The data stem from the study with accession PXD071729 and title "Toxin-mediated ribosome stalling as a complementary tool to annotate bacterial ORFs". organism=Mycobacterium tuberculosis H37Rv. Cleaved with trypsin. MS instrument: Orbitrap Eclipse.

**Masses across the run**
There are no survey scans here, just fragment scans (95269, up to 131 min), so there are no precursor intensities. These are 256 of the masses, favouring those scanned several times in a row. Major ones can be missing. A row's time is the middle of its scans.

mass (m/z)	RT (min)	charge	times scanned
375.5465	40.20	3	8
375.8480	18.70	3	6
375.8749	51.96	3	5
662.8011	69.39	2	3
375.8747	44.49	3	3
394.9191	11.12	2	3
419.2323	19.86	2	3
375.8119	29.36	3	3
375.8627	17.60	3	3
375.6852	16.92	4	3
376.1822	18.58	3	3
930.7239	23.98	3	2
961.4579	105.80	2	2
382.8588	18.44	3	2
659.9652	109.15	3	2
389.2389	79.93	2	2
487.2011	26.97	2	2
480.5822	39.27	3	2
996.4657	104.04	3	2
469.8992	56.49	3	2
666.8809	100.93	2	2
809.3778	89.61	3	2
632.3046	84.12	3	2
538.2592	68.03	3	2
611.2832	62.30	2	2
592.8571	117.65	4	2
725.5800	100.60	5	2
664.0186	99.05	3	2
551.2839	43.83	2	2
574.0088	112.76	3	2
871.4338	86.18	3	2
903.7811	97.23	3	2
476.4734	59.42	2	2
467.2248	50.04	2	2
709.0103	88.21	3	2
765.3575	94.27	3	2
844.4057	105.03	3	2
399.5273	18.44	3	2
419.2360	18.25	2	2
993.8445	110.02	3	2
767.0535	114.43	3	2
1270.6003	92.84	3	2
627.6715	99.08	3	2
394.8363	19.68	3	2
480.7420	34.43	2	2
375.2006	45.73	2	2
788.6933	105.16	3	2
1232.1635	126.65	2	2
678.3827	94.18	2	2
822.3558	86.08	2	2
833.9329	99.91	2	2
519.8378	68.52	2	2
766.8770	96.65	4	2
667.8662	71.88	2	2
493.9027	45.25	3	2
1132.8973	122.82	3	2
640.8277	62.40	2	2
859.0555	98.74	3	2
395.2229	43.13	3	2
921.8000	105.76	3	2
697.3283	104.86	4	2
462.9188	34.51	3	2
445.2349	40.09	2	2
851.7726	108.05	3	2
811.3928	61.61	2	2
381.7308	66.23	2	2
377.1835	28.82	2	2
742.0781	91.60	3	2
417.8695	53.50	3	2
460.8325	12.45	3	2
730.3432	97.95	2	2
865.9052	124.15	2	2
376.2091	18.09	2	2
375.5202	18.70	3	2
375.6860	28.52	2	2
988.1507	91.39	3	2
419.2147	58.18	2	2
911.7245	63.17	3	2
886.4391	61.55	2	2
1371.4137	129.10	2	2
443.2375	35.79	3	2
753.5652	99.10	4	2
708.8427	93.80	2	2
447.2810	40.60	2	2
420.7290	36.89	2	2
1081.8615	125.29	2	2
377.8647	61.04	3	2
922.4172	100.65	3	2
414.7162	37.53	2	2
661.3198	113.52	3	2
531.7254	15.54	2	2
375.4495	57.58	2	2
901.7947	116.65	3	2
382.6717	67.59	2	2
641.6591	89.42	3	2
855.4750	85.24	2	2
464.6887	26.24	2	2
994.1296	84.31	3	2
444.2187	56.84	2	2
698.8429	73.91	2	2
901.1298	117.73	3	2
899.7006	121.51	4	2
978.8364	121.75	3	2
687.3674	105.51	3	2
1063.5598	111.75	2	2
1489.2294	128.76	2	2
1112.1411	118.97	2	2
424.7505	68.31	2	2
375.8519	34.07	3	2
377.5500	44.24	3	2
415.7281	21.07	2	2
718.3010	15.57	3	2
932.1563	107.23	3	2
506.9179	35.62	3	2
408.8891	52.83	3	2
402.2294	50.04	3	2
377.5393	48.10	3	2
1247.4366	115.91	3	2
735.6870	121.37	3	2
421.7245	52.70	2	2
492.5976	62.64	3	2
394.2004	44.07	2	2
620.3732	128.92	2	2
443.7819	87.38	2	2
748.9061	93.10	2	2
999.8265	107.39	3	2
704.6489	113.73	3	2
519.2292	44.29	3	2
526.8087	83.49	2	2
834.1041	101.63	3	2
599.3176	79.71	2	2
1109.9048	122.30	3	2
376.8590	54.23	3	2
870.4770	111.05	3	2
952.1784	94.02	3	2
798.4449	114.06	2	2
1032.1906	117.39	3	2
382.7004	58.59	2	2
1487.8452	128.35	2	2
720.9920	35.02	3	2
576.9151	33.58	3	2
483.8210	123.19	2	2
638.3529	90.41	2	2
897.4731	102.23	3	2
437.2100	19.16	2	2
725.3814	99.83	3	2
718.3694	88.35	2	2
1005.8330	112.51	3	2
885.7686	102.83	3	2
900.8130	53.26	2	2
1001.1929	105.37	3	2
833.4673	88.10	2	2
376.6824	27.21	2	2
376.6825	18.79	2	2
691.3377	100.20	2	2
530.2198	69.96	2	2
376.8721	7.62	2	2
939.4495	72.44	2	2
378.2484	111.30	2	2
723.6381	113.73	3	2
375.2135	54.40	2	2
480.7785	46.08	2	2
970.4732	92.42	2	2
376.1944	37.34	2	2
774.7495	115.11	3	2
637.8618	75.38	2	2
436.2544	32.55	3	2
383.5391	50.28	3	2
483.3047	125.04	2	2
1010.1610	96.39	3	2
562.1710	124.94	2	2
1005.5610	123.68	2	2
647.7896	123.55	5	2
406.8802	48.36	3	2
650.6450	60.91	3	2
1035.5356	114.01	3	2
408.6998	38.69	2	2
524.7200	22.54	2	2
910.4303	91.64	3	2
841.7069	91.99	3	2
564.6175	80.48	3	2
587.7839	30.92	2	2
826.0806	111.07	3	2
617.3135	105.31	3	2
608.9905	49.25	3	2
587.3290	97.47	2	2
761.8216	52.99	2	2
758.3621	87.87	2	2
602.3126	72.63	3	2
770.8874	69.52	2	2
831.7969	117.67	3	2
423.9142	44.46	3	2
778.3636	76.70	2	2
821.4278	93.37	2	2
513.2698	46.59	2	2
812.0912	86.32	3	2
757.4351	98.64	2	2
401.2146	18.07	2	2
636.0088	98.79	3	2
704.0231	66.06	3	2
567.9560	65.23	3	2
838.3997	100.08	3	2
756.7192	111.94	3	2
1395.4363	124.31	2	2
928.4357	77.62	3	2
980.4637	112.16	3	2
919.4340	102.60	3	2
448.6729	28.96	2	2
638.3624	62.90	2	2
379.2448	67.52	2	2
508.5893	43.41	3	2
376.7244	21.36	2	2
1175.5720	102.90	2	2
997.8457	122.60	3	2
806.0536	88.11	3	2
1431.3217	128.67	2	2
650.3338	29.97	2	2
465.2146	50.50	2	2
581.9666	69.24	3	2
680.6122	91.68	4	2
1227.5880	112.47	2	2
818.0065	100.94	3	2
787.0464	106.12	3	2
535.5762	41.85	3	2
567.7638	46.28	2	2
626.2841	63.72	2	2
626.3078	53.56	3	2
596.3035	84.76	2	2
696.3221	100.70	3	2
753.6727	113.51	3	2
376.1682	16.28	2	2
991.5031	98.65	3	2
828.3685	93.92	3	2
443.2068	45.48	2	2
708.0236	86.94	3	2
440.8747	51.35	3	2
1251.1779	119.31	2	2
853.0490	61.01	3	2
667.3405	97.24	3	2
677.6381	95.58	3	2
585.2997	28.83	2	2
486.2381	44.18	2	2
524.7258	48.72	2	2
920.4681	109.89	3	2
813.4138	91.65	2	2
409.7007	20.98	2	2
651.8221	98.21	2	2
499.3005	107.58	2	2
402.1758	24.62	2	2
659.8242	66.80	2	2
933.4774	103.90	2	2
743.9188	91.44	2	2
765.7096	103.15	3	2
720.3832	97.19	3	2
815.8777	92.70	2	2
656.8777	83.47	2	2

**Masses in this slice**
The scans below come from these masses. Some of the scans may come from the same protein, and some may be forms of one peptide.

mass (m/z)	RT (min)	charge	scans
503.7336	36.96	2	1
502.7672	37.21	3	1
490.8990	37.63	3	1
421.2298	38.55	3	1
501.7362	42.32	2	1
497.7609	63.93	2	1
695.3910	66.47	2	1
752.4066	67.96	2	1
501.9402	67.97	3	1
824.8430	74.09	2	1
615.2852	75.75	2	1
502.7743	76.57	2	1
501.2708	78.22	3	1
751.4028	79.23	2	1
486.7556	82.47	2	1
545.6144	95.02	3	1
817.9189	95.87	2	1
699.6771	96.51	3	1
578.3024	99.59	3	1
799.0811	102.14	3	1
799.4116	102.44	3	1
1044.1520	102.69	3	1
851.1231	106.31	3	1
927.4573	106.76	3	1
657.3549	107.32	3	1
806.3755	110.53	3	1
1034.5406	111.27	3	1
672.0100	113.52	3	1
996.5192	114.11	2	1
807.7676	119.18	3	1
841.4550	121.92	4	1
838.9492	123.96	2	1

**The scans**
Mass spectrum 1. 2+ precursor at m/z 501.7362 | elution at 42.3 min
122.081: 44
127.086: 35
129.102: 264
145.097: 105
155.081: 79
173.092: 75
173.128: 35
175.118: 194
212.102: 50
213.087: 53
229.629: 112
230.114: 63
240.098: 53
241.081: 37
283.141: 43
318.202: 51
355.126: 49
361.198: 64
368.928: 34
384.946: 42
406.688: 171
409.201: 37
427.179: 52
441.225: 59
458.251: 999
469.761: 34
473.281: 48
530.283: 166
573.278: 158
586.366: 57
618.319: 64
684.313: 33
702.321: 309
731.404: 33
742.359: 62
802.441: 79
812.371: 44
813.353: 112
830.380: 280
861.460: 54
Marked peaks:
145.097	a2
155.081	b2-18
173.092	b2
175.118	y1
212.102	int. TQ-18
213.087	int. DP
230.114	int. TQ
283.141	b3-18
361.198	y2
406.688	y6-18(2+)
441.225	y3-17
458.251	y3
573.278	y4
684.313	y5-18
702.321	y5
812.371	y6-18
813.353	y6-17
830.380	y6
Potential peptides:
1. ATQEDPWR | confident
From: Small ribosomal subunit protein bS1 (rpsA, P9WH43)

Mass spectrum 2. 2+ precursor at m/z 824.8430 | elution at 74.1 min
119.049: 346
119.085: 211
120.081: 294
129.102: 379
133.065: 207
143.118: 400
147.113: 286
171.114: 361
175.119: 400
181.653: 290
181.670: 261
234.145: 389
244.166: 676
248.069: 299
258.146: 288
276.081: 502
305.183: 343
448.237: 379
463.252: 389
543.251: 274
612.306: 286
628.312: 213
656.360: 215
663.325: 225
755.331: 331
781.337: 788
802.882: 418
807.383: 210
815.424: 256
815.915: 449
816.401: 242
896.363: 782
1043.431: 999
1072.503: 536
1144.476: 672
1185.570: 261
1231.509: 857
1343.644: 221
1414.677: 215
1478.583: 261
Marked peaks:
120.081	imm F
143.118	a2
171.114	b2
175.119	y1
248.069	int. SC[+57.0215]
258.146	b3
448.237	y4
781.337	y7
896.363	y8
1043.431	y9
1144.476	y10
1231.509	y11
1478.583	y13
Potential peptides:
1. AVSC[+57.0215]STFDSMDAMAR | confident
From: Uncharacterized protein Rv2558 (Rv2558, P9WLA3)
Apparently also in the isolation window: AERGEPDLGFISAASK (2+, m/z 824.42): y1 147.113, y2 234.145, y3 305.183, y5 463.252, b5 543.251, b7 755.331, b10 1072.503

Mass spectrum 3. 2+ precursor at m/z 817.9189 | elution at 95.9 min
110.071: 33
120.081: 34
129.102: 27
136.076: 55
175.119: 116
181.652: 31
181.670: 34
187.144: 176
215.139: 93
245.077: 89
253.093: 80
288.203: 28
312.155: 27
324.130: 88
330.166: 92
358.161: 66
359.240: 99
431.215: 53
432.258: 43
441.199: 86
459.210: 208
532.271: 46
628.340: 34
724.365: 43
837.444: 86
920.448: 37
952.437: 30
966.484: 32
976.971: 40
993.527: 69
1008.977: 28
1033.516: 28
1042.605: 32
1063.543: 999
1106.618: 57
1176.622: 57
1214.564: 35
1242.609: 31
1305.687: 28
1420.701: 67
Marked peaks:
136.076	imm Y
175.119	y1
187.144	a2
215.139	b2
245.077	int. DE
312.155	b3-18
330.166	b3
358.161	int. IDE
431.215	a4
432.258	y4
441.199	b4-18
459.210	b4
532.271	y9(2+)
724.365	y6
837.444	y7
966.484	y8
1063.543	y9
1176.622	y10
1305.687	y11
1420.701	y12
Potential peptides:
1. TIDEIPELYESAVR | confident
From: Biotin-dependent acyl-coenzyme A carboxylase alpha3 subunit (accA3, P96890)

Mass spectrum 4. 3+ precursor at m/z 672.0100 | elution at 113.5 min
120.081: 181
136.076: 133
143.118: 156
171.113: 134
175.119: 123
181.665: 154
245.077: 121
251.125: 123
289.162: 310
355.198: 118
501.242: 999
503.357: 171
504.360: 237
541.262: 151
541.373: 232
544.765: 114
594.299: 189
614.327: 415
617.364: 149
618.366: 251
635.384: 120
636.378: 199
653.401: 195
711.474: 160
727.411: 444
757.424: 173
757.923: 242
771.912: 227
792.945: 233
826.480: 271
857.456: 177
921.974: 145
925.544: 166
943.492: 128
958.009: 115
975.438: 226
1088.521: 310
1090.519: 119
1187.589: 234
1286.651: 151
Marked peaks:
120.081	imm F
136.076	imm Y
541.373	y5
711.474	y7
771.912	y14(2+)
943.492	y17(2+)
Potential peptides:
1. GADEVVAFAEEYGLPIAIK + a sodium ion in place of a proton (+21.982 Da) (site open) | possible
From: Biotin-dependent acyl-coenzyme A carboxylase alpha3 subunit (accA3, P96890), if the peptide is right

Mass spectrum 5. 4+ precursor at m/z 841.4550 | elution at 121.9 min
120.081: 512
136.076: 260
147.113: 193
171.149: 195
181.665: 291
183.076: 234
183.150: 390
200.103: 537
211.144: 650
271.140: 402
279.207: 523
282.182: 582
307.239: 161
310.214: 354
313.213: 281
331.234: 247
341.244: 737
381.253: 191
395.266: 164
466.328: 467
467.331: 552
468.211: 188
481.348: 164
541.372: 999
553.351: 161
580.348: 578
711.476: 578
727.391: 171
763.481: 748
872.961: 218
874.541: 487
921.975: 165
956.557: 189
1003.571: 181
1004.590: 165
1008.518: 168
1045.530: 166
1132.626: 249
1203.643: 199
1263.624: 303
Marked peaks:
120.081	imm F
136.076	imm Y
147.113	y1
183.076	b2-17
183.150	int. PL-28
200.103	b2
211.144	int. PL
271.140	b3
282.182	int. APL
310.214	int. PLV
331.234	y3
381.253	int. APLV
395.266	int. LPIA
468.211	int. PGTPD
541.372	y5
580.348	b6
711.476	y7
874.541	y8
1132.626	y10
Potential peptides:
1. AQAPLVPGTPDPVKGADEVVAFAEEYGLPIAIK | probable
From: Biotin-dependent acyl-coenzyme A carboxylase alpha3 subunit (accA3, P96890)

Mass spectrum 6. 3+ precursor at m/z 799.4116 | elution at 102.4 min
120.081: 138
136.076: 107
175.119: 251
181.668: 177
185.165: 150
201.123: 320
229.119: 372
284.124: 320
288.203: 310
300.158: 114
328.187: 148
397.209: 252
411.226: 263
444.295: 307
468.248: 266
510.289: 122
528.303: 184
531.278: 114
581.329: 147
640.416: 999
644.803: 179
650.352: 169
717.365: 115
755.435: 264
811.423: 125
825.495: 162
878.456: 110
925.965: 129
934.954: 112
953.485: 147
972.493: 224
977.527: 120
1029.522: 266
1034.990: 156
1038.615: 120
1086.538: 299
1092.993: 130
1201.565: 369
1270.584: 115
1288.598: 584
Marked peaks:
175.119	y1
201.123	a2
229.119	b2
284.124	int. PAD
288.203	y2
300.158	int. ADL
328.187	b3
397.209	b4-18
444.295	y4
468.248	int. PADLA
510.289	b5-18
528.303	b5
581.329	int. PADLAL
640.416	y6
644.803	y13(2+)
755.435	y7
811.423	b8
925.965	y19-18(2+)
972.493	y9
977.527	b10-18
1029.522	y10
1086.538	y11
1201.565	y12
1270.584	y13-18
1288.598	y13
Potential peptides:
1. VEVSLPADLALSN[+0.9840]GGGC[+57.0215]DPVGVIR | confident
From: Biotin-dependent acyl-coenzyme A carboxylase alpha3 subunit (accA3, P96890)

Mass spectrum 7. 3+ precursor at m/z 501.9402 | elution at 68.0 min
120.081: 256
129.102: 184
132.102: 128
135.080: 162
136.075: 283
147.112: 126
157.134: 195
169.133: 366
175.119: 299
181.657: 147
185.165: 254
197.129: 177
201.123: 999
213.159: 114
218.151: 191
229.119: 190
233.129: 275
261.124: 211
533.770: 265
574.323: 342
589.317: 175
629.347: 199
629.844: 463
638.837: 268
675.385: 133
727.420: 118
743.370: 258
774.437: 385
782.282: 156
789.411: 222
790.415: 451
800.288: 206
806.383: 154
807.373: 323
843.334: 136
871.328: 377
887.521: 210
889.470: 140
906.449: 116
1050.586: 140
Marked peaks:
129.102	y1-18
136.075	imm Y
147.112	y1
201.123	a2
218.151	y2
229.119	b2
574.323	y10(2+)
589.317	y5
629.347	y11-18(2+)
629.844	y11-17(2+)
774.437	y7
887.521	y8
1050.586	y9
Potential peptides:
1. DLQPYIGKEIEAK | confident
From: Small ribosomal subunit protein bS1 (rpsA, P9WH43)

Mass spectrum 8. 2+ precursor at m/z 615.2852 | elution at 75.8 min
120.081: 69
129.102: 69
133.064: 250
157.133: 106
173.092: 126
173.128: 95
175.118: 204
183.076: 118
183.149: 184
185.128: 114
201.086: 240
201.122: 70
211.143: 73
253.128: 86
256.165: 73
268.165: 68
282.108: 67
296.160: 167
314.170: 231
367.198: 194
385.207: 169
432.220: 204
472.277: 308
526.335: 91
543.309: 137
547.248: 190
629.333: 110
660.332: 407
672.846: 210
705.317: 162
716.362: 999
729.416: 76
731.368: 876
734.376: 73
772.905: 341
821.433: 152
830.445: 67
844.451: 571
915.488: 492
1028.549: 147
Marked peaks: none made
Potential peptides: unknown
Seems to contain ions of: EALALALDQER (2+, m/z 614.83): y1 175.118, b2 201.086, b3 314.170, b4 385.207, y3 432.220, y4 547.248, y5 660.332, y6 731.368, y7 844.451, y8 915.488

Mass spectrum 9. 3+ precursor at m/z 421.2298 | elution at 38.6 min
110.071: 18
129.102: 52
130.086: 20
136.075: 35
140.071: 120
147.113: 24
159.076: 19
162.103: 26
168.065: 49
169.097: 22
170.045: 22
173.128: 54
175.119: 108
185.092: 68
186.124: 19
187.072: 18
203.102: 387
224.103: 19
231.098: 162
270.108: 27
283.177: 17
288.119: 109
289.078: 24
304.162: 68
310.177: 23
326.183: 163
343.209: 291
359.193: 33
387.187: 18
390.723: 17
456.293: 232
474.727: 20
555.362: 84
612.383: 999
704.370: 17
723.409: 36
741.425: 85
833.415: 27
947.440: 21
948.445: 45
Marked peaks: none made
Potential peptides: unidentified

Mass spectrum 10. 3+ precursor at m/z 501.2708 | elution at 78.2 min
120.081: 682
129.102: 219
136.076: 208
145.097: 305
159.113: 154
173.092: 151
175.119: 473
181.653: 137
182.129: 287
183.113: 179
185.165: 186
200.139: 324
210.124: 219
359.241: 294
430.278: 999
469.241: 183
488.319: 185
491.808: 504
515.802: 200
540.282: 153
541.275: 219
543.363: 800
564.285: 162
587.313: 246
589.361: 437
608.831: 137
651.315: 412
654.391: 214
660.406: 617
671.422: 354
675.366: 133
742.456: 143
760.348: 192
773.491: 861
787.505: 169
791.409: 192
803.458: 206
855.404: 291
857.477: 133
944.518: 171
Marked peaks:
145.097	a2
173.092	b2
175.119	y1
359.241	y3
430.278	y4
469.241	b6-18
540.282	b7-18
543.363	y5
654.391	y6-17
671.422	y6
742.456	y7
760.348	b9
944.518	y9
Potential peptides:
1. TAGGSLASDAQLAALR | confident
From: Small ribosomal subunit protein bS1 (rpsA, P9WH43)

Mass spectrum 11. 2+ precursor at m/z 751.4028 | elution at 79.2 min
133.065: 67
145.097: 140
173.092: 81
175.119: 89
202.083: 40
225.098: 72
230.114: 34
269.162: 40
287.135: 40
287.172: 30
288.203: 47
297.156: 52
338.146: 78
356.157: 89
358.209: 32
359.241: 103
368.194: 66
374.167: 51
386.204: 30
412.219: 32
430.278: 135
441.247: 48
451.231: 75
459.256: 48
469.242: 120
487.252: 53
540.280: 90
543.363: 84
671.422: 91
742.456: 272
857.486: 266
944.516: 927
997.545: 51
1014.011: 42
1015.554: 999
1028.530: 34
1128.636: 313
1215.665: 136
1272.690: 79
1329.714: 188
The same neutral mass as scan 10, in a different charge state. Recurring here: scan 10's b2, y1, y3, y4, y5, y6, y7 and y9.
Marked peaks:
145.097	a2
173.092	b2
175.119	y1
202.083	int. GGS
230.114	b3
287.135	b4
288.203	y2
356.157	b5-18
359.241	y3
374.167	b5
430.278	y4
459.256	a6
469.242	b6-18
487.252	b6
540.280	b7-18
543.363	y5
671.422	y6
742.456	y7
857.486	y8
944.516	y9
997.545	y10-18
1015.554	y10
1128.636	y11
1215.665	y12
1272.690	y13
1329.714	y14
Potential peptides:
1. TAGGSLASDAQLAALR | confident
From: Small ribosomal subunit protein bS1 (rpsA, P9WH43)

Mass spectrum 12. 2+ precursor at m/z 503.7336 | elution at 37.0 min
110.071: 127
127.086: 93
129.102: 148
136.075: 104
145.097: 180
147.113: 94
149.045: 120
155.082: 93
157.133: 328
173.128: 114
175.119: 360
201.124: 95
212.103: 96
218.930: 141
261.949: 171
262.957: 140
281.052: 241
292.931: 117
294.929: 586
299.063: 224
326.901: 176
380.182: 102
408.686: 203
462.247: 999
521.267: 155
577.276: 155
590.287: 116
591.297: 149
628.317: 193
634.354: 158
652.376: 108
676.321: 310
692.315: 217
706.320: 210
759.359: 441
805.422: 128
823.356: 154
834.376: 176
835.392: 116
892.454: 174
Compared with scan 1, this peptide measures about 3.99 Da heavier. Recurring here: scan 1's y1. Shifted by that mass: that scan's y3 to 462.247, y4 to 577.276, y5 to 706.320, y6 to 834.376.
Marked peaks:
145.097	a2
155.082	b2-18
175.119	y1
408.686	y6-18(2+)
462.247	y3
577.276	y4
706.320	y5
834.376	y6
Potential peptides:
1. ATQEDPW[+3.9949]R | probable
From: Small ribosomal subunit protein bS1 (rpsA, P9WH43)

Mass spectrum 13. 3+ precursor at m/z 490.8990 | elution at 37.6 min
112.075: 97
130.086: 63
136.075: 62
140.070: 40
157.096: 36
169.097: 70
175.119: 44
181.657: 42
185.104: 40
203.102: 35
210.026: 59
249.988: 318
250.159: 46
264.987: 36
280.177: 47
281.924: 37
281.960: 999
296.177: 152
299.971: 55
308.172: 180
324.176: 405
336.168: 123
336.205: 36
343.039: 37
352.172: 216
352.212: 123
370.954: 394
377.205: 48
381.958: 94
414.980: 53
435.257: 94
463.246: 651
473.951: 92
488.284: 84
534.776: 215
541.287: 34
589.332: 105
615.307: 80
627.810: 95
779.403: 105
Marked peaks:
175.119	y1
250.159	y4(2+)
534.776	y9(2+)
627.810	y11(2+)
Potential peptides:
1. TDGEPLDEDARPR | likely
From: Biotin-dependent acyl-coenzyme A carboxylase alpha3 subunit (accA3, P96890), if the peptide is right

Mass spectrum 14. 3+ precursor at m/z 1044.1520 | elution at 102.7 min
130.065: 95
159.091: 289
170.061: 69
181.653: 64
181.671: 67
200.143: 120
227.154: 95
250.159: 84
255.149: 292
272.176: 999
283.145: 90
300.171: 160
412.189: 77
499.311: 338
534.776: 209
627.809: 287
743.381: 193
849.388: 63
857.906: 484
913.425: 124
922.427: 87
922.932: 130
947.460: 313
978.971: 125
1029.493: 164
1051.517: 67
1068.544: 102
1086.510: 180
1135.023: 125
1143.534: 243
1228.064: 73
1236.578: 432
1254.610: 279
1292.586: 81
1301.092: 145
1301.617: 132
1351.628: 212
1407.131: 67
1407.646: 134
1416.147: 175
Marked peaks:
159.091	imm W
250.159	y4(2+)
272.176	y2
300.171	b2
499.311	y4
534.776	y9(2+)
627.809	y11(2+)
743.381	y6
849.388	y15-17(2+)
857.906	y15(2+)
913.425	y16-18(2+)
922.427	y16(2+)
922.932	y16(2+) M+1
978.971	y17(2+)
1029.493	y18(2+)
1051.517	y9-17
1068.544	y9
1086.510	y19(2+)
1135.023	y20-17(2+)
1143.534	y20(2+)
1228.064	y21-17(2+)
1236.578	y21(2+)
1254.610	y11
1292.586	y22-17(2+)
1301.092	y22(2+)
1351.628	y23(2+)
1407.131	y24-18(2+)
1416.147	y24(2+)
Potential peptides:
1. WIETEWNNTIEPFTDGEPLDEDARPR | confident
From: Biotin-dependent acyl-coenzyme A carboxylase alpha3 subunit (accA3, P96890)

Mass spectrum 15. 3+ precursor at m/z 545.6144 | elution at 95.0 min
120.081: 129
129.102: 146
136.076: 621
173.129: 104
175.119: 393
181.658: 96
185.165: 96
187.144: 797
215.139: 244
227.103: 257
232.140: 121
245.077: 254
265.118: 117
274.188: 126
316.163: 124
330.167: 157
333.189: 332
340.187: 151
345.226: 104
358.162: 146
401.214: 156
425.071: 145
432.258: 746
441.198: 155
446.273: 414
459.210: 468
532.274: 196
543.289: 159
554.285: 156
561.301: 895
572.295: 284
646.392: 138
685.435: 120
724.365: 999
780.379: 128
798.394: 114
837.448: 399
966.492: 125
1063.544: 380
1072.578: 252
Same neutral mass as scan 3, at another charge. Shared peaks include scan 3's b4, y1, y4, y6, y7, y8, y9 and y9(2+).
Marked peaks:
136.076	imm Y
175.119	y1
187.144	a2
215.139	b2
227.103	int. PE
245.077	int. DE
274.188	y2
330.167	b3
340.187	int. EIP
345.226	y3
358.162	int. IDE
432.258	y4
441.198	b4-18
459.210	b4
532.274	y9(2+)
543.289	y5-18
554.285	b5-18
561.301	y5
572.295	b5
724.365	y6
780.379	b7-18
798.394	b7
837.448	y7
966.492	y8
1063.544	y9
Potential peptides:
1. TIDEIPELYESAVR | confident
From: Biotin-dependent acyl-coenzyme A carboxylase alpha3 subunit (accA3, P96890)

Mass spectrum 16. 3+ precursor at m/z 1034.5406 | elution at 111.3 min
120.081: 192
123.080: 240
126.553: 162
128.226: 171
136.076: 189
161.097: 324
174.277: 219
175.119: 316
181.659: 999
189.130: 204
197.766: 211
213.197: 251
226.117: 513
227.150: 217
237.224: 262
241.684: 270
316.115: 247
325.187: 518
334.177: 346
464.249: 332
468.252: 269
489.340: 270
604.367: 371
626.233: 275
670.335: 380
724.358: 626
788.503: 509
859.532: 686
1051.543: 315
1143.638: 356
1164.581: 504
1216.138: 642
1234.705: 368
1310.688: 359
Marked peaks:
120.081	imm F
325.187	int. PQV
464.249	b5-18
489.340	y4
604.367	y5
670.335	b7
859.532	y8
1216.138	y23(2+)
1234.705	y11
Potential peptides:
1. PSPTVTSPQVAVNDIGSSEDFLAAIDKTIK isolated at M+1 | possible
From: Small ribosomal subunit protein bS1 (rpsA, P9WH43), if the peptide is right

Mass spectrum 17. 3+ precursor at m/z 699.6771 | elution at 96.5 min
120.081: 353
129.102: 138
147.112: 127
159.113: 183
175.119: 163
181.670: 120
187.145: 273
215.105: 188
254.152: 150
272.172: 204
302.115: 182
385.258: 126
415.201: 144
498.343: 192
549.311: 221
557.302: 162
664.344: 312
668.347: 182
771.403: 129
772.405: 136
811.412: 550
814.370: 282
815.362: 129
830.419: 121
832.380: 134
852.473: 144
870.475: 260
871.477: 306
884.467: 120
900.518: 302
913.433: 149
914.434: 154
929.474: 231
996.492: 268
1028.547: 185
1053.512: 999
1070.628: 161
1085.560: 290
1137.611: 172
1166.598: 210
Marked peaks:
120.081	imm F
129.102	y1-18
147.112	y1
215.105	b2
549.311	y5
664.344	y6
668.347	y13-17(2+)
811.412	y7
814.370	b9-18
832.380	b9
913.433	b10-18
914.434	b10-18 M+1
996.492	y9
1053.512	y10
1166.598	y11
Potential peptides:
1. VDSGVETGSVIGGQFDSMLAK | probable
From: Biotin-dependent acyl-coenzyme A carboxylase alpha3 subunit (accA3, P96890)
Apparently also in the isolation window: SVVTGRDDVVGIDSSIILPR (3+, m/z 700.06): y1 175.119, y2 272.172, y3 385.258, y4 498.343, y8 900.518, b9 929.474, b10 1028.547, y10 1070.628

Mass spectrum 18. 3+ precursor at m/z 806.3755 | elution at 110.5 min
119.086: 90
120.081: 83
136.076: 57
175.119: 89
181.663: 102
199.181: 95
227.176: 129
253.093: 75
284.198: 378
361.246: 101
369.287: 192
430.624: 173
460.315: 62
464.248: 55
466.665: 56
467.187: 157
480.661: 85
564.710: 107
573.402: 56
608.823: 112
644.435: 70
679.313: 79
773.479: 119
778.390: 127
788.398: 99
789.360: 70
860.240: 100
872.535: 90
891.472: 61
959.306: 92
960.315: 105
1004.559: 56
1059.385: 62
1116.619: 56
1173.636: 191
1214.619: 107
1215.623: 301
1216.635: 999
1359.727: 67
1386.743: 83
Marked peaks:
253.093	b2
284.198	int. ALV
361.246	y3
430.624	b7(2+)
460.315	y4
467.187	b4
573.402	y5
644.435	y6
773.479	y7
860.240	b7
872.535	y8
959.306	b8
960.315	b8 M+1
1116.619	y10
1173.636	y11
1359.727	y13
Potential peptides:
1. HDVDPNEVVSVGDEVEALVLTK plus an iron(III) ion in place of three protons (+52.911 Da), site not determined | probable
From: Small ribosomal subunit protein bS1 (rpsA, P9WH43)

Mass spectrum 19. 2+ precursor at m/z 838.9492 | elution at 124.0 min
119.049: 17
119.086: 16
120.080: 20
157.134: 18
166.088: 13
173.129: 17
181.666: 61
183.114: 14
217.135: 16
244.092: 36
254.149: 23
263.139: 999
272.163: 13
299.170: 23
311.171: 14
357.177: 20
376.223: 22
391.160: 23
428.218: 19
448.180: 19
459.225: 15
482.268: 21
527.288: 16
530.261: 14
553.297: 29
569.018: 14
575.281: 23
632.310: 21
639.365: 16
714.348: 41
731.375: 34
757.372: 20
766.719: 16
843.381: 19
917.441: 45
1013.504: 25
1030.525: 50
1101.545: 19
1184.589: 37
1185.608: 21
Marked peaks:
120.080	imm F
157.134	a2
166.088	y1
244.092	int. NE
254.149	int. ATV-18
263.139	y2
272.163	int. ATV
299.170	b3
357.177	int. LNE
376.223	y3
391.160	int. NEF
428.218	b4
575.281	b5
632.310	b6
714.348	b7-17
731.375	b7
843.381	b8-17
917.441	b9
1013.504	b10-17
1030.525	b10
1101.545	b11
1184.589	b12-18
Potential peptides:
1. ALNEFGVEGLATVIPF | confident
From: Biotin-dependent acyl-coenzyme A carboxylase alpha3 subunit (accA3, P96890)

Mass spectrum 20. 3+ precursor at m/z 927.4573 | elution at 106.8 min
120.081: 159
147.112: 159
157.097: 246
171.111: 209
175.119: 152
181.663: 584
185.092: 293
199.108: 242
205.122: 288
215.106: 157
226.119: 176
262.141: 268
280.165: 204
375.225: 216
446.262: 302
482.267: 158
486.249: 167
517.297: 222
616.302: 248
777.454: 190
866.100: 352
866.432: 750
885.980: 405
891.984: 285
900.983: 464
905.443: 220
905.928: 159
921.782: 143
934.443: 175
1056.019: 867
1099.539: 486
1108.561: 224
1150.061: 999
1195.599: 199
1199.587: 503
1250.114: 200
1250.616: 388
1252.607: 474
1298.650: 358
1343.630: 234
Marked peaks:
120.081	imm F
147.112	y1
157.097	a2
171.111	int. VA
185.092	b2
199.108	int. PT
226.119	int. PQ
262.141	y2
375.225	y3
446.262	y4
482.267	b5
517.297	y5
777.454	y7
866.100	y25(3+)
866.432	y25(3+) M+1
921.782	prec-17(3+)
934.443	y18-18(2+)
1056.019	y20(2+)
1099.539	y21(2+)
1108.561	y10
1150.061	y22(2+)
1195.599	y11
1199.587	y23(2+)
1250.114	y24(2+)
1250.616	y24(2+) M+1
1252.607	y12
1298.650	y25(2+)
Potential peptides:
1. PSPTVTSPQVAVNDIGSSEDFLAAIDK with a sodium ion in place of a proton (+21.982 Da); the site is not settled | probable
From: Small ribosomal subunit protein bS1 (rpsA, P9WH43)

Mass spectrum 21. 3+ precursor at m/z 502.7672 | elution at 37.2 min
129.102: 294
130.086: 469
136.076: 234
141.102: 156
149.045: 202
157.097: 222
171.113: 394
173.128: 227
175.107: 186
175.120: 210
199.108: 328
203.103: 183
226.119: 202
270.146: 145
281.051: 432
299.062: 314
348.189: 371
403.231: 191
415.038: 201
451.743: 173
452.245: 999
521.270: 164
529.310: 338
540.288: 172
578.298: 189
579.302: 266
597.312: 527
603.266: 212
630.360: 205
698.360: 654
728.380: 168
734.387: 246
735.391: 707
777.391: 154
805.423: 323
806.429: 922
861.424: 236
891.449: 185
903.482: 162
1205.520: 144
Marked peaks: none made
Potential peptides: none found
Seems to contain ions of: TTVDDNYTGHVER (3+, m/z 502.90): y1 175.120, b2 203.103, y3 403.231, y4 540.288, y5 597.312, y6 698.360, y7 861.424, y10 1205.520

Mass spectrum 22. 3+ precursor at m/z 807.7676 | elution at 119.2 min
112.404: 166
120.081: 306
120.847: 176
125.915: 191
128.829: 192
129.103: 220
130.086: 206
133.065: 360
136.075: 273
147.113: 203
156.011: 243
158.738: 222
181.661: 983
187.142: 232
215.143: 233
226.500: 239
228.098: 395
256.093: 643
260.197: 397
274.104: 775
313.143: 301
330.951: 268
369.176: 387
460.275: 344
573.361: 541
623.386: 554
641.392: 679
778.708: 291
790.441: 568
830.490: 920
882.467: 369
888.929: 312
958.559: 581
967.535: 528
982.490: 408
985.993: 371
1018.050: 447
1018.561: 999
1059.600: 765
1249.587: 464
Marked peaks:
129.103	y1-18
130.086	y1-17
147.113	y1
256.093	b3-18
260.197	y2
274.104	b3
369.176	b4-18
460.275	y4
573.361	y5
830.490	y8
882.467	y18(2+)
958.559	y9
967.535	y20(2+)
1018.050	y21(2+)
1018.561	y21(2+) M+1
1059.600	y10
1249.587	b14
Potential peptides:
1. DGTITGLAVEAGAAITQGTVLAEIK + a sodium ion in place of a proton (+21.982 Da) (site open) | probable
From: Biotin-dependent acyl-coenzyme A carboxylase alpha3 subunit (accA3, P96890)

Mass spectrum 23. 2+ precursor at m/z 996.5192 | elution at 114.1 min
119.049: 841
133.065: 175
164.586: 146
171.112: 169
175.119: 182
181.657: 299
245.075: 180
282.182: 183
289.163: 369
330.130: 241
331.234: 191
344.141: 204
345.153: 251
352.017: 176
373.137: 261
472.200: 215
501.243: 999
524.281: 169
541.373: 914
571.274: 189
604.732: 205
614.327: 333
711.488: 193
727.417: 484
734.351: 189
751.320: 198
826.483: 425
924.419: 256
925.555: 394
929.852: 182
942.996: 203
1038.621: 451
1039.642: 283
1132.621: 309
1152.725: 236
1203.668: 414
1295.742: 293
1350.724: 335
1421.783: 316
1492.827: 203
Compared with scan 5, this peptide measures about 1370.77 Da lighter. The peaks in common include scan 5's y3, y5, y7 and y10.
Marked peaks:
282.182	int. PIA
330.130	int. AEE
331.234	y3
373.137	b4
472.200	b5
541.373	y5
571.274	b6
711.488	y7
1132.621	y10
1203.668	y11
1350.724	y12
1421.783	y13
Potential peptides:
1. GADEVVAFAEEYGLPIAIK | confident
From: Biotin-dependent acyl-coenzyme A carboxylase alpha3 subunit (accA3, P96890)

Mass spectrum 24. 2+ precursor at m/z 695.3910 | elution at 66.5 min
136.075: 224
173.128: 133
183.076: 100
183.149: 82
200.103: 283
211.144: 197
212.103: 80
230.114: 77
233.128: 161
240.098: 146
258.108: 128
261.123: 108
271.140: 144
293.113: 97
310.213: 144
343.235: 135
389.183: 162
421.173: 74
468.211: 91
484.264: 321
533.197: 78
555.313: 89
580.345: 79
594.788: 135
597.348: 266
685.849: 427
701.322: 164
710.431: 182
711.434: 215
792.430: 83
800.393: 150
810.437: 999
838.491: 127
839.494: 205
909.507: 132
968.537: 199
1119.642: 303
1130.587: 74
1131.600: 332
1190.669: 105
Compared with scan 5, this peptide measures about 1973.02 Da lighter. Recurring here: scan 5's b2, b3 and b6.
Marked peaks:
183.076	b2-17
200.103	b2
271.140	b3
310.213	int. PLV
343.235	y3
468.211	int. PGTPD
555.313	y5
580.345	b6
792.430	y8-18
810.437	y8
909.507	y9
1119.642	y11
1190.669	y12
Potential peptides:
1. AQAPLVPGTPDPVK | probable
From: Biotin-dependent acyl-coenzyme A carboxylase alpha3 subunit (accA3, P96890)

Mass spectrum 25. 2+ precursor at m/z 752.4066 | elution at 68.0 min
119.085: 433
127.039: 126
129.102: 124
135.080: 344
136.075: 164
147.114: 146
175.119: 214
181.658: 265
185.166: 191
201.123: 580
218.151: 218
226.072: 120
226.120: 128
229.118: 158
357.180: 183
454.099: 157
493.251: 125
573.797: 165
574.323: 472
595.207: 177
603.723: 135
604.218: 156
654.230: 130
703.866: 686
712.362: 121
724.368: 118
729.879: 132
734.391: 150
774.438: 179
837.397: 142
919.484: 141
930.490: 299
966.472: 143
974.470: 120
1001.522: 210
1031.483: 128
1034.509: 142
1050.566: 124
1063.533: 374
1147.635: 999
The same neutral mass as scan 7, in a different charge state and at about the same time. Shared peaks include that scan's b2, y1, y2, y7, y9 and y10(2+).
Marked peaks:
129.102	y1-18
136.075	imm Y
147.114	y1
201.123	a2
218.151	y2
229.118	b2
357.180	b3
574.323	y10(2+)
712.362	b6-18
774.438	y7
1050.566	y9
1147.635	y10
Potential peptides:
1. DLQPYIGKEIEAK | confident
From: Small ribosomal subunit protein bS1 (rpsA, P9WH43)

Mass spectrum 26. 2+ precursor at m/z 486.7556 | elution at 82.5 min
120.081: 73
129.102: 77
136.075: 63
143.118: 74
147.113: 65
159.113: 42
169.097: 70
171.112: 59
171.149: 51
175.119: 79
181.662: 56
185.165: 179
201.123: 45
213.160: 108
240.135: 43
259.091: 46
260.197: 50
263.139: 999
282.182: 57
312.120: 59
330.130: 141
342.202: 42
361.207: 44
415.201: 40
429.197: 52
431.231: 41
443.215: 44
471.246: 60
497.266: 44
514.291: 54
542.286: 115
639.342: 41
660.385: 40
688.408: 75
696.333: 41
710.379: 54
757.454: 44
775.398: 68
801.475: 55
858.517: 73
Marked peaks:
120.081	imm F
169.097	int. AP
185.165	a2
213.160	b2
240.135	int. APA
259.091	int. EE
263.139	y2
312.120	int. EEA-18
330.130	int. EEA
342.202	b3
429.197	int. VEEA
431.231	y4
471.246	b4
514.291	a5
542.286	b5
639.342	b6
710.379	b7
Potential peptides:
1. LVEEAPAPF | confident
From: Biotin-dependent acyl-coenzyme A carboxylase alpha3 subunit (accA3, P96890)

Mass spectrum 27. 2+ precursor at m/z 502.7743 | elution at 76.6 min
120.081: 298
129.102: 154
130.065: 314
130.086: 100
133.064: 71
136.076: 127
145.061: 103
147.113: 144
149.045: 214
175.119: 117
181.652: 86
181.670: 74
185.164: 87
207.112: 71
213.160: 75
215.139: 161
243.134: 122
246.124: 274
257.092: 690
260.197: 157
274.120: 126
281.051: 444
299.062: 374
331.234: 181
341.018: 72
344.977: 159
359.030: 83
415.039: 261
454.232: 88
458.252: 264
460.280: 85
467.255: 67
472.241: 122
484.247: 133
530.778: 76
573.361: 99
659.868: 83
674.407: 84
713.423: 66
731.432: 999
Marked peaks:
129.102	y1-18
130.086	y1-17
147.113	y1
246.124	a2
260.197	y2
274.120	b2
331.234	y3
458.252	y8-18(2+)
460.280	y4
467.255	y8(2+)
573.361	y5
674.407	y6
713.423	y7-18
731.432	y7
Potential peptides:
1. AW[+15.9949]GTIEALK | probable
From: Small ribosomal subunit protein bS1 (rpsA, P9WH43)

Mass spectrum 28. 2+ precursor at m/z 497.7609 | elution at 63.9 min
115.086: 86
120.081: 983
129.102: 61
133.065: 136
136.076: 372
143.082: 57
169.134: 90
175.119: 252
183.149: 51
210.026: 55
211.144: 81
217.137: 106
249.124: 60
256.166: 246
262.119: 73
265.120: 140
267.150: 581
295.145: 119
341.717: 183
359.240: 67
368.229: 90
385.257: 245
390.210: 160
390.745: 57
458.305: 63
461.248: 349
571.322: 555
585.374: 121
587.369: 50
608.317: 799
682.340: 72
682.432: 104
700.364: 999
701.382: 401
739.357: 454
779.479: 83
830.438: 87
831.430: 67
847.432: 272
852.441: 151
Marked peaks:
115.086	a2
120.081	imm F
143.082	b2
175.119	y1
256.166	b3
390.210	y4
461.248	y5
608.317	y6
739.357	y7
852.441	y8
Potential peptides:
1. AALMFAGSAR | confident
From: Uncharacterized protein Rv2558 (Rv2558, P9WLA3)
Apparently also in the isolation window: FFEGEPIR (2+, m/z 497.75): b2 295.145, y3 385.257, y5 571.322, y6 700.364, y7 847.432

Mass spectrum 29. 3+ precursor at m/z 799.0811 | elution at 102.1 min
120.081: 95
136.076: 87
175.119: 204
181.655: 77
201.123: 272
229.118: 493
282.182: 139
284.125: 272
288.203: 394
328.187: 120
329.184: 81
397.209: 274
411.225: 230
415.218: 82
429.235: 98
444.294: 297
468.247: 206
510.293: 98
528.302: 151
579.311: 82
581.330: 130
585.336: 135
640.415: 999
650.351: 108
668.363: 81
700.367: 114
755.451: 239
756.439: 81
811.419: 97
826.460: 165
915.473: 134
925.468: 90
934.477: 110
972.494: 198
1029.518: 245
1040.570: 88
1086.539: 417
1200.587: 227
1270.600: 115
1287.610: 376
Relative to scan 6, the neutral mass is about 0.99 Da lighter. Shared peaks include that scan's y1, y2, y4, y6, y7, y9, y10 and y11. Moved by the same mass: scan 6's y12 to 1200.587, y13 to 1287.610.
Marked peaks:
175.119	y1
201.123	a2
229.118	b2
282.182	int. LPA
284.125	int. PAD
288.203	y2
328.187	b3
397.209	b4-18
415.218	b4
429.235	int. EVSL
444.294	y4
468.247	int. PADLA
510.293	b5-18
528.302	b5
581.330	int. PADLAL
640.415	y6
755.451	y7
811.419	b8
915.473	y8
925.468	y19-18(2+)
934.477	y19(2+)
972.494	y9
1029.518	y10
1086.539	y11
1200.587	y12
1270.600	y13-17
1287.610	y13
Potential peptides:
1. VEVSLPADLALSNGGGC[+57.0215]DPVGVIR | confident
From: Biotin-dependent acyl-coenzyme A carboxylase alpha3 subunit (accA3, P96890)

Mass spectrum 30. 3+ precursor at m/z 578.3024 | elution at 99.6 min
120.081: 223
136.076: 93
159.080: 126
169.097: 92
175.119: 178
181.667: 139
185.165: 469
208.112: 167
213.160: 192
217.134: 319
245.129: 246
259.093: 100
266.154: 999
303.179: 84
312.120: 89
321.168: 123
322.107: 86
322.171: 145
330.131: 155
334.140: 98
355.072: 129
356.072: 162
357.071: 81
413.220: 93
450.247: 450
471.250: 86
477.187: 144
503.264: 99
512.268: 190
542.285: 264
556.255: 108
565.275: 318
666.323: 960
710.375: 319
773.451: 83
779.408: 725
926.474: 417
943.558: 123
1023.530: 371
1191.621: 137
Compared with scan 26, this peptide measures about 760.39 Da heavier. The peaks in common include that scan's b2, b4, b5 and b7. Moved by the same mass: scan 26's y2 to 1023.530 (y8 here), y4 to 1191.621 (y10 here).
Marked peaks:
120.081	imm F
169.097	int. AP
175.119	y1
185.165	a2
213.160	b2
217.134	int. PF-28
245.129	int. PF
259.093	int. EE
303.179	y2
312.120	int. EEA-18
330.131	int. EEA
413.220	int. PAPF
450.247	y3
471.250	b4
503.264	y8-18(2+)
512.268	y8(2+)
542.285	b5
565.275	y4
666.323	y5
710.375	b7
779.408	y6
926.474	y7
1023.530	y8
1191.621	y10
Potential peptides:
1. LVEEAPAPFLTDFQR | confident
From: Biotin-dependent acyl-coenzyme A carboxylase alpha3 subunit (accA3, P96890)

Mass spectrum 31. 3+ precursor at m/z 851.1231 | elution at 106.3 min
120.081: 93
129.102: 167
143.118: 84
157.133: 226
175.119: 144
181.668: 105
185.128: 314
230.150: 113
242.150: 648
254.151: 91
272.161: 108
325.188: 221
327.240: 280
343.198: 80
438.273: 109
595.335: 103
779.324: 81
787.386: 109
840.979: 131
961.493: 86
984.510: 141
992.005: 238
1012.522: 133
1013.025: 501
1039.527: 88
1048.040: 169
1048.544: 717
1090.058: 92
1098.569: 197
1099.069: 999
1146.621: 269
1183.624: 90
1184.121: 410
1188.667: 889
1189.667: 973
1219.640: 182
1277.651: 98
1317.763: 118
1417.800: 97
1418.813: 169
Marked peaks:
120.081	imm F
157.133	a2
175.119	y1
185.128	b2
242.150	b3
254.151	int. GLT-18
272.161	int. GLT
343.198	int. AGLT
438.273	b5-18
1012.522	y18(2+)
1013.025	y18(2+) M+1
1039.527	y19-17(2+)
1048.040	y19(2+)
1048.544	y19(2+) M+1
1090.058	y20-17(2+)
1098.569	y20(2+)
1099.069	y20(2+) M+1
1183.624	y22(2+)
1184.121	y22(2+) M+1
1188.667	y10
1189.667	y10 M+1
1417.800	y12
1418.813	y12 M+1
Potential peptides:
1. IAGLTAGGDDYVTKPFSIEEVVLR isolated at M+1 | probable
From: Probable transcriptional regulatory protein TcrX (tcrX, O69730)

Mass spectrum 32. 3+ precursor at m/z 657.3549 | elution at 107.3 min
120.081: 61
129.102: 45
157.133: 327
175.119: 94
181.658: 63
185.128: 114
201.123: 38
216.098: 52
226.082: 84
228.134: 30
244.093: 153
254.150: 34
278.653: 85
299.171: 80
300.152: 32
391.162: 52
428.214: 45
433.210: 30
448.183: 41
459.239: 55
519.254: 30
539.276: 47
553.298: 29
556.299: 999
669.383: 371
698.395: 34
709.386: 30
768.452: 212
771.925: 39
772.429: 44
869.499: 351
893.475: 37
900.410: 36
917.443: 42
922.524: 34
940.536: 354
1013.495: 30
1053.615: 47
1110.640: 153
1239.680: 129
Against scan 19, the neutral mass is about 293.16 Da heavier. Shared peaks include scan 19's b3, b4 and b9. Moved by the same mass: scan 19's y2 to 556.299 (y4 here), y3 to 669.383 (y5 here).
Marked peaks:
120.081	imm F
157.133	a2
175.119	y1
185.128	b2
201.123	int. TV
216.098	int. NE-28
226.082	int. NE-18
228.134	int. LN
244.093	int. NE
278.653	y4(2+)
299.171	b3
391.162	int. NEF
428.214	b4
433.210	int. EFGV
448.183	int. NEFG
539.276	y4-17
556.299	y4
669.383	y5
698.395	y13(2+)
768.452	y6
771.925	y14(2+)
772.429	y14(2+) M+1
869.499	y7
893.475	y16(2+)
900.410	b9-17
917.443	b9
922.524	y8-18
940.536	y8
1013.495	b10-17
1053.615	y9
1110.640	y10
1239.680	y11
Potential peptides:
1. ALNEFGVEGLATVIPFHR | confident
From: Biotin-dependent acyl-coenzyme A carboxylase alpha3 subunit (accA3, P96890)

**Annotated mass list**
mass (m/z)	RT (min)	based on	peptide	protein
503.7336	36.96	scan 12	ATQEDPW[+3.9949]R	rpsA
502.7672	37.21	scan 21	unknown	-
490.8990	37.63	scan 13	TDGEPLDEDARPR (uncertain)	accA3, if the peptide is right
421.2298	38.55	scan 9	unknown	-
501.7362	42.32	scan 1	ATQEDPWR	rpsA
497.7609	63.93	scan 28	AALMFAGSAR	Rv2558
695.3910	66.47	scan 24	AQAPLVPGTPDPVK	accA3
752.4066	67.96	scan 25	DLQPYIGKEIEAK	rpsA
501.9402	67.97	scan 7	DLQPYIGKEIEAK	rpsA
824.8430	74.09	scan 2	AVSC[+57.0215]STFDSMDAMAR	Rv2558
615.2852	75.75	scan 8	unknown	-
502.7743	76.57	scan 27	AW[+15.9949]GTIEALK	rpsA
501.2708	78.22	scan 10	TAGGSLASDAQLAALR	rpsA
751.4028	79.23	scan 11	TAGGSLASDAQLAALR	rpsA
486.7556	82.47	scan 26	LVEEAPAPF	accA3
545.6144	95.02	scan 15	TIDEIPELYESAVR	accA3
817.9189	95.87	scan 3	TIDEIPELYESAVR	accA3
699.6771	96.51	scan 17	VDSGVETGSVIGGQFDSMLAK	accA3
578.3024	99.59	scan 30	LVEEAPAPFLTDFQR	accA3
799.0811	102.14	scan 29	VEVSLPADLALSNGGGC[+57.0215]DPVGVIR	accA3
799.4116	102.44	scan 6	VEVSLPADLALSN[+0.9840]GGGC[+57.0215]DPVGVIR	accA3
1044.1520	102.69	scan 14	WIETEWNNTIEPFTDGEPLDEDARPR	accA3
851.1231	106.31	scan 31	IAGLTAGGDDYVTKPFSIEEVVLR isolated at M+1	tcrX
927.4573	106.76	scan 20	PSPTVTSPQVAVNDIGSSEDFLAAIDK, carrying a sodium ion in place of a proton (+21.982 Da) at an undetermined site	rpsA
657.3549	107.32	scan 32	ALNEFGVEGLATVIPFHR	accA3
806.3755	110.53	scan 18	HDVDPNEVVSVGDEVEALVLTK with an iron(III) ion in place of three protons (+52.911 Da); the site is not settled	rpsA
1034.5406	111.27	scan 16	PSPTVTSPQVAVNDIGSSEDFLAAIDKTIK isolated at M+1 (uncertain)	rpsA, if the peptide is right
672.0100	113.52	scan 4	GADEVVAFAEEYGLPIAIK + a sodium ion in place of a proton (+21.982 Da) (site open) (only a guess)	accA3, if the peptide is right
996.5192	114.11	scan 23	GADEVVAFAEEYGLPIAIK	accA3
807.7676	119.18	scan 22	DGTITGLAVEAGAAITQGTVLAEIK + a sodium ion in place of a proton (+21.982 Da) (site open)	accA3
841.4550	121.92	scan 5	AQAPLVPGTPDPVKGADEVVAFAEEYGLPIAIK	accA3
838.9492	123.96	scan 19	ALNEFGVEGLATVIPF	accA3

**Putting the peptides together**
- Scans 1, 7, 10, 11, 12, 18, 20, 25 and 27: 6 peptides of Small ribosomal subunit protein bS1 (rpsA, P9WH43). These scans cover residues 2-28, 72-93, 112-120, 160-172, 278-285 and 459-474 of its 481 residues. Scan 16 may belong here too.
- Scans 2 and 28: 2 peptides of Uncharacterized protein Rv2558 (Rv2558, P9WLA3). These scans cover residues 105-114 and 183-197 of its 236 residues.
- Scans 3, 5, 6, 14, 15, 17, 19, 22, 23, 24, 26, 29, 30 and 32: 12 peptides of Biotin-dependent acyl-coenzyme A carboxylase alpha3 subunit (accA3, P96890). These scans cover residues 136-168, 183-196, 248-262, 377-397, 415-432, 453-478, 490-513 and 576-600 of its 600 residues. Scans 4 and 13 may belong here too.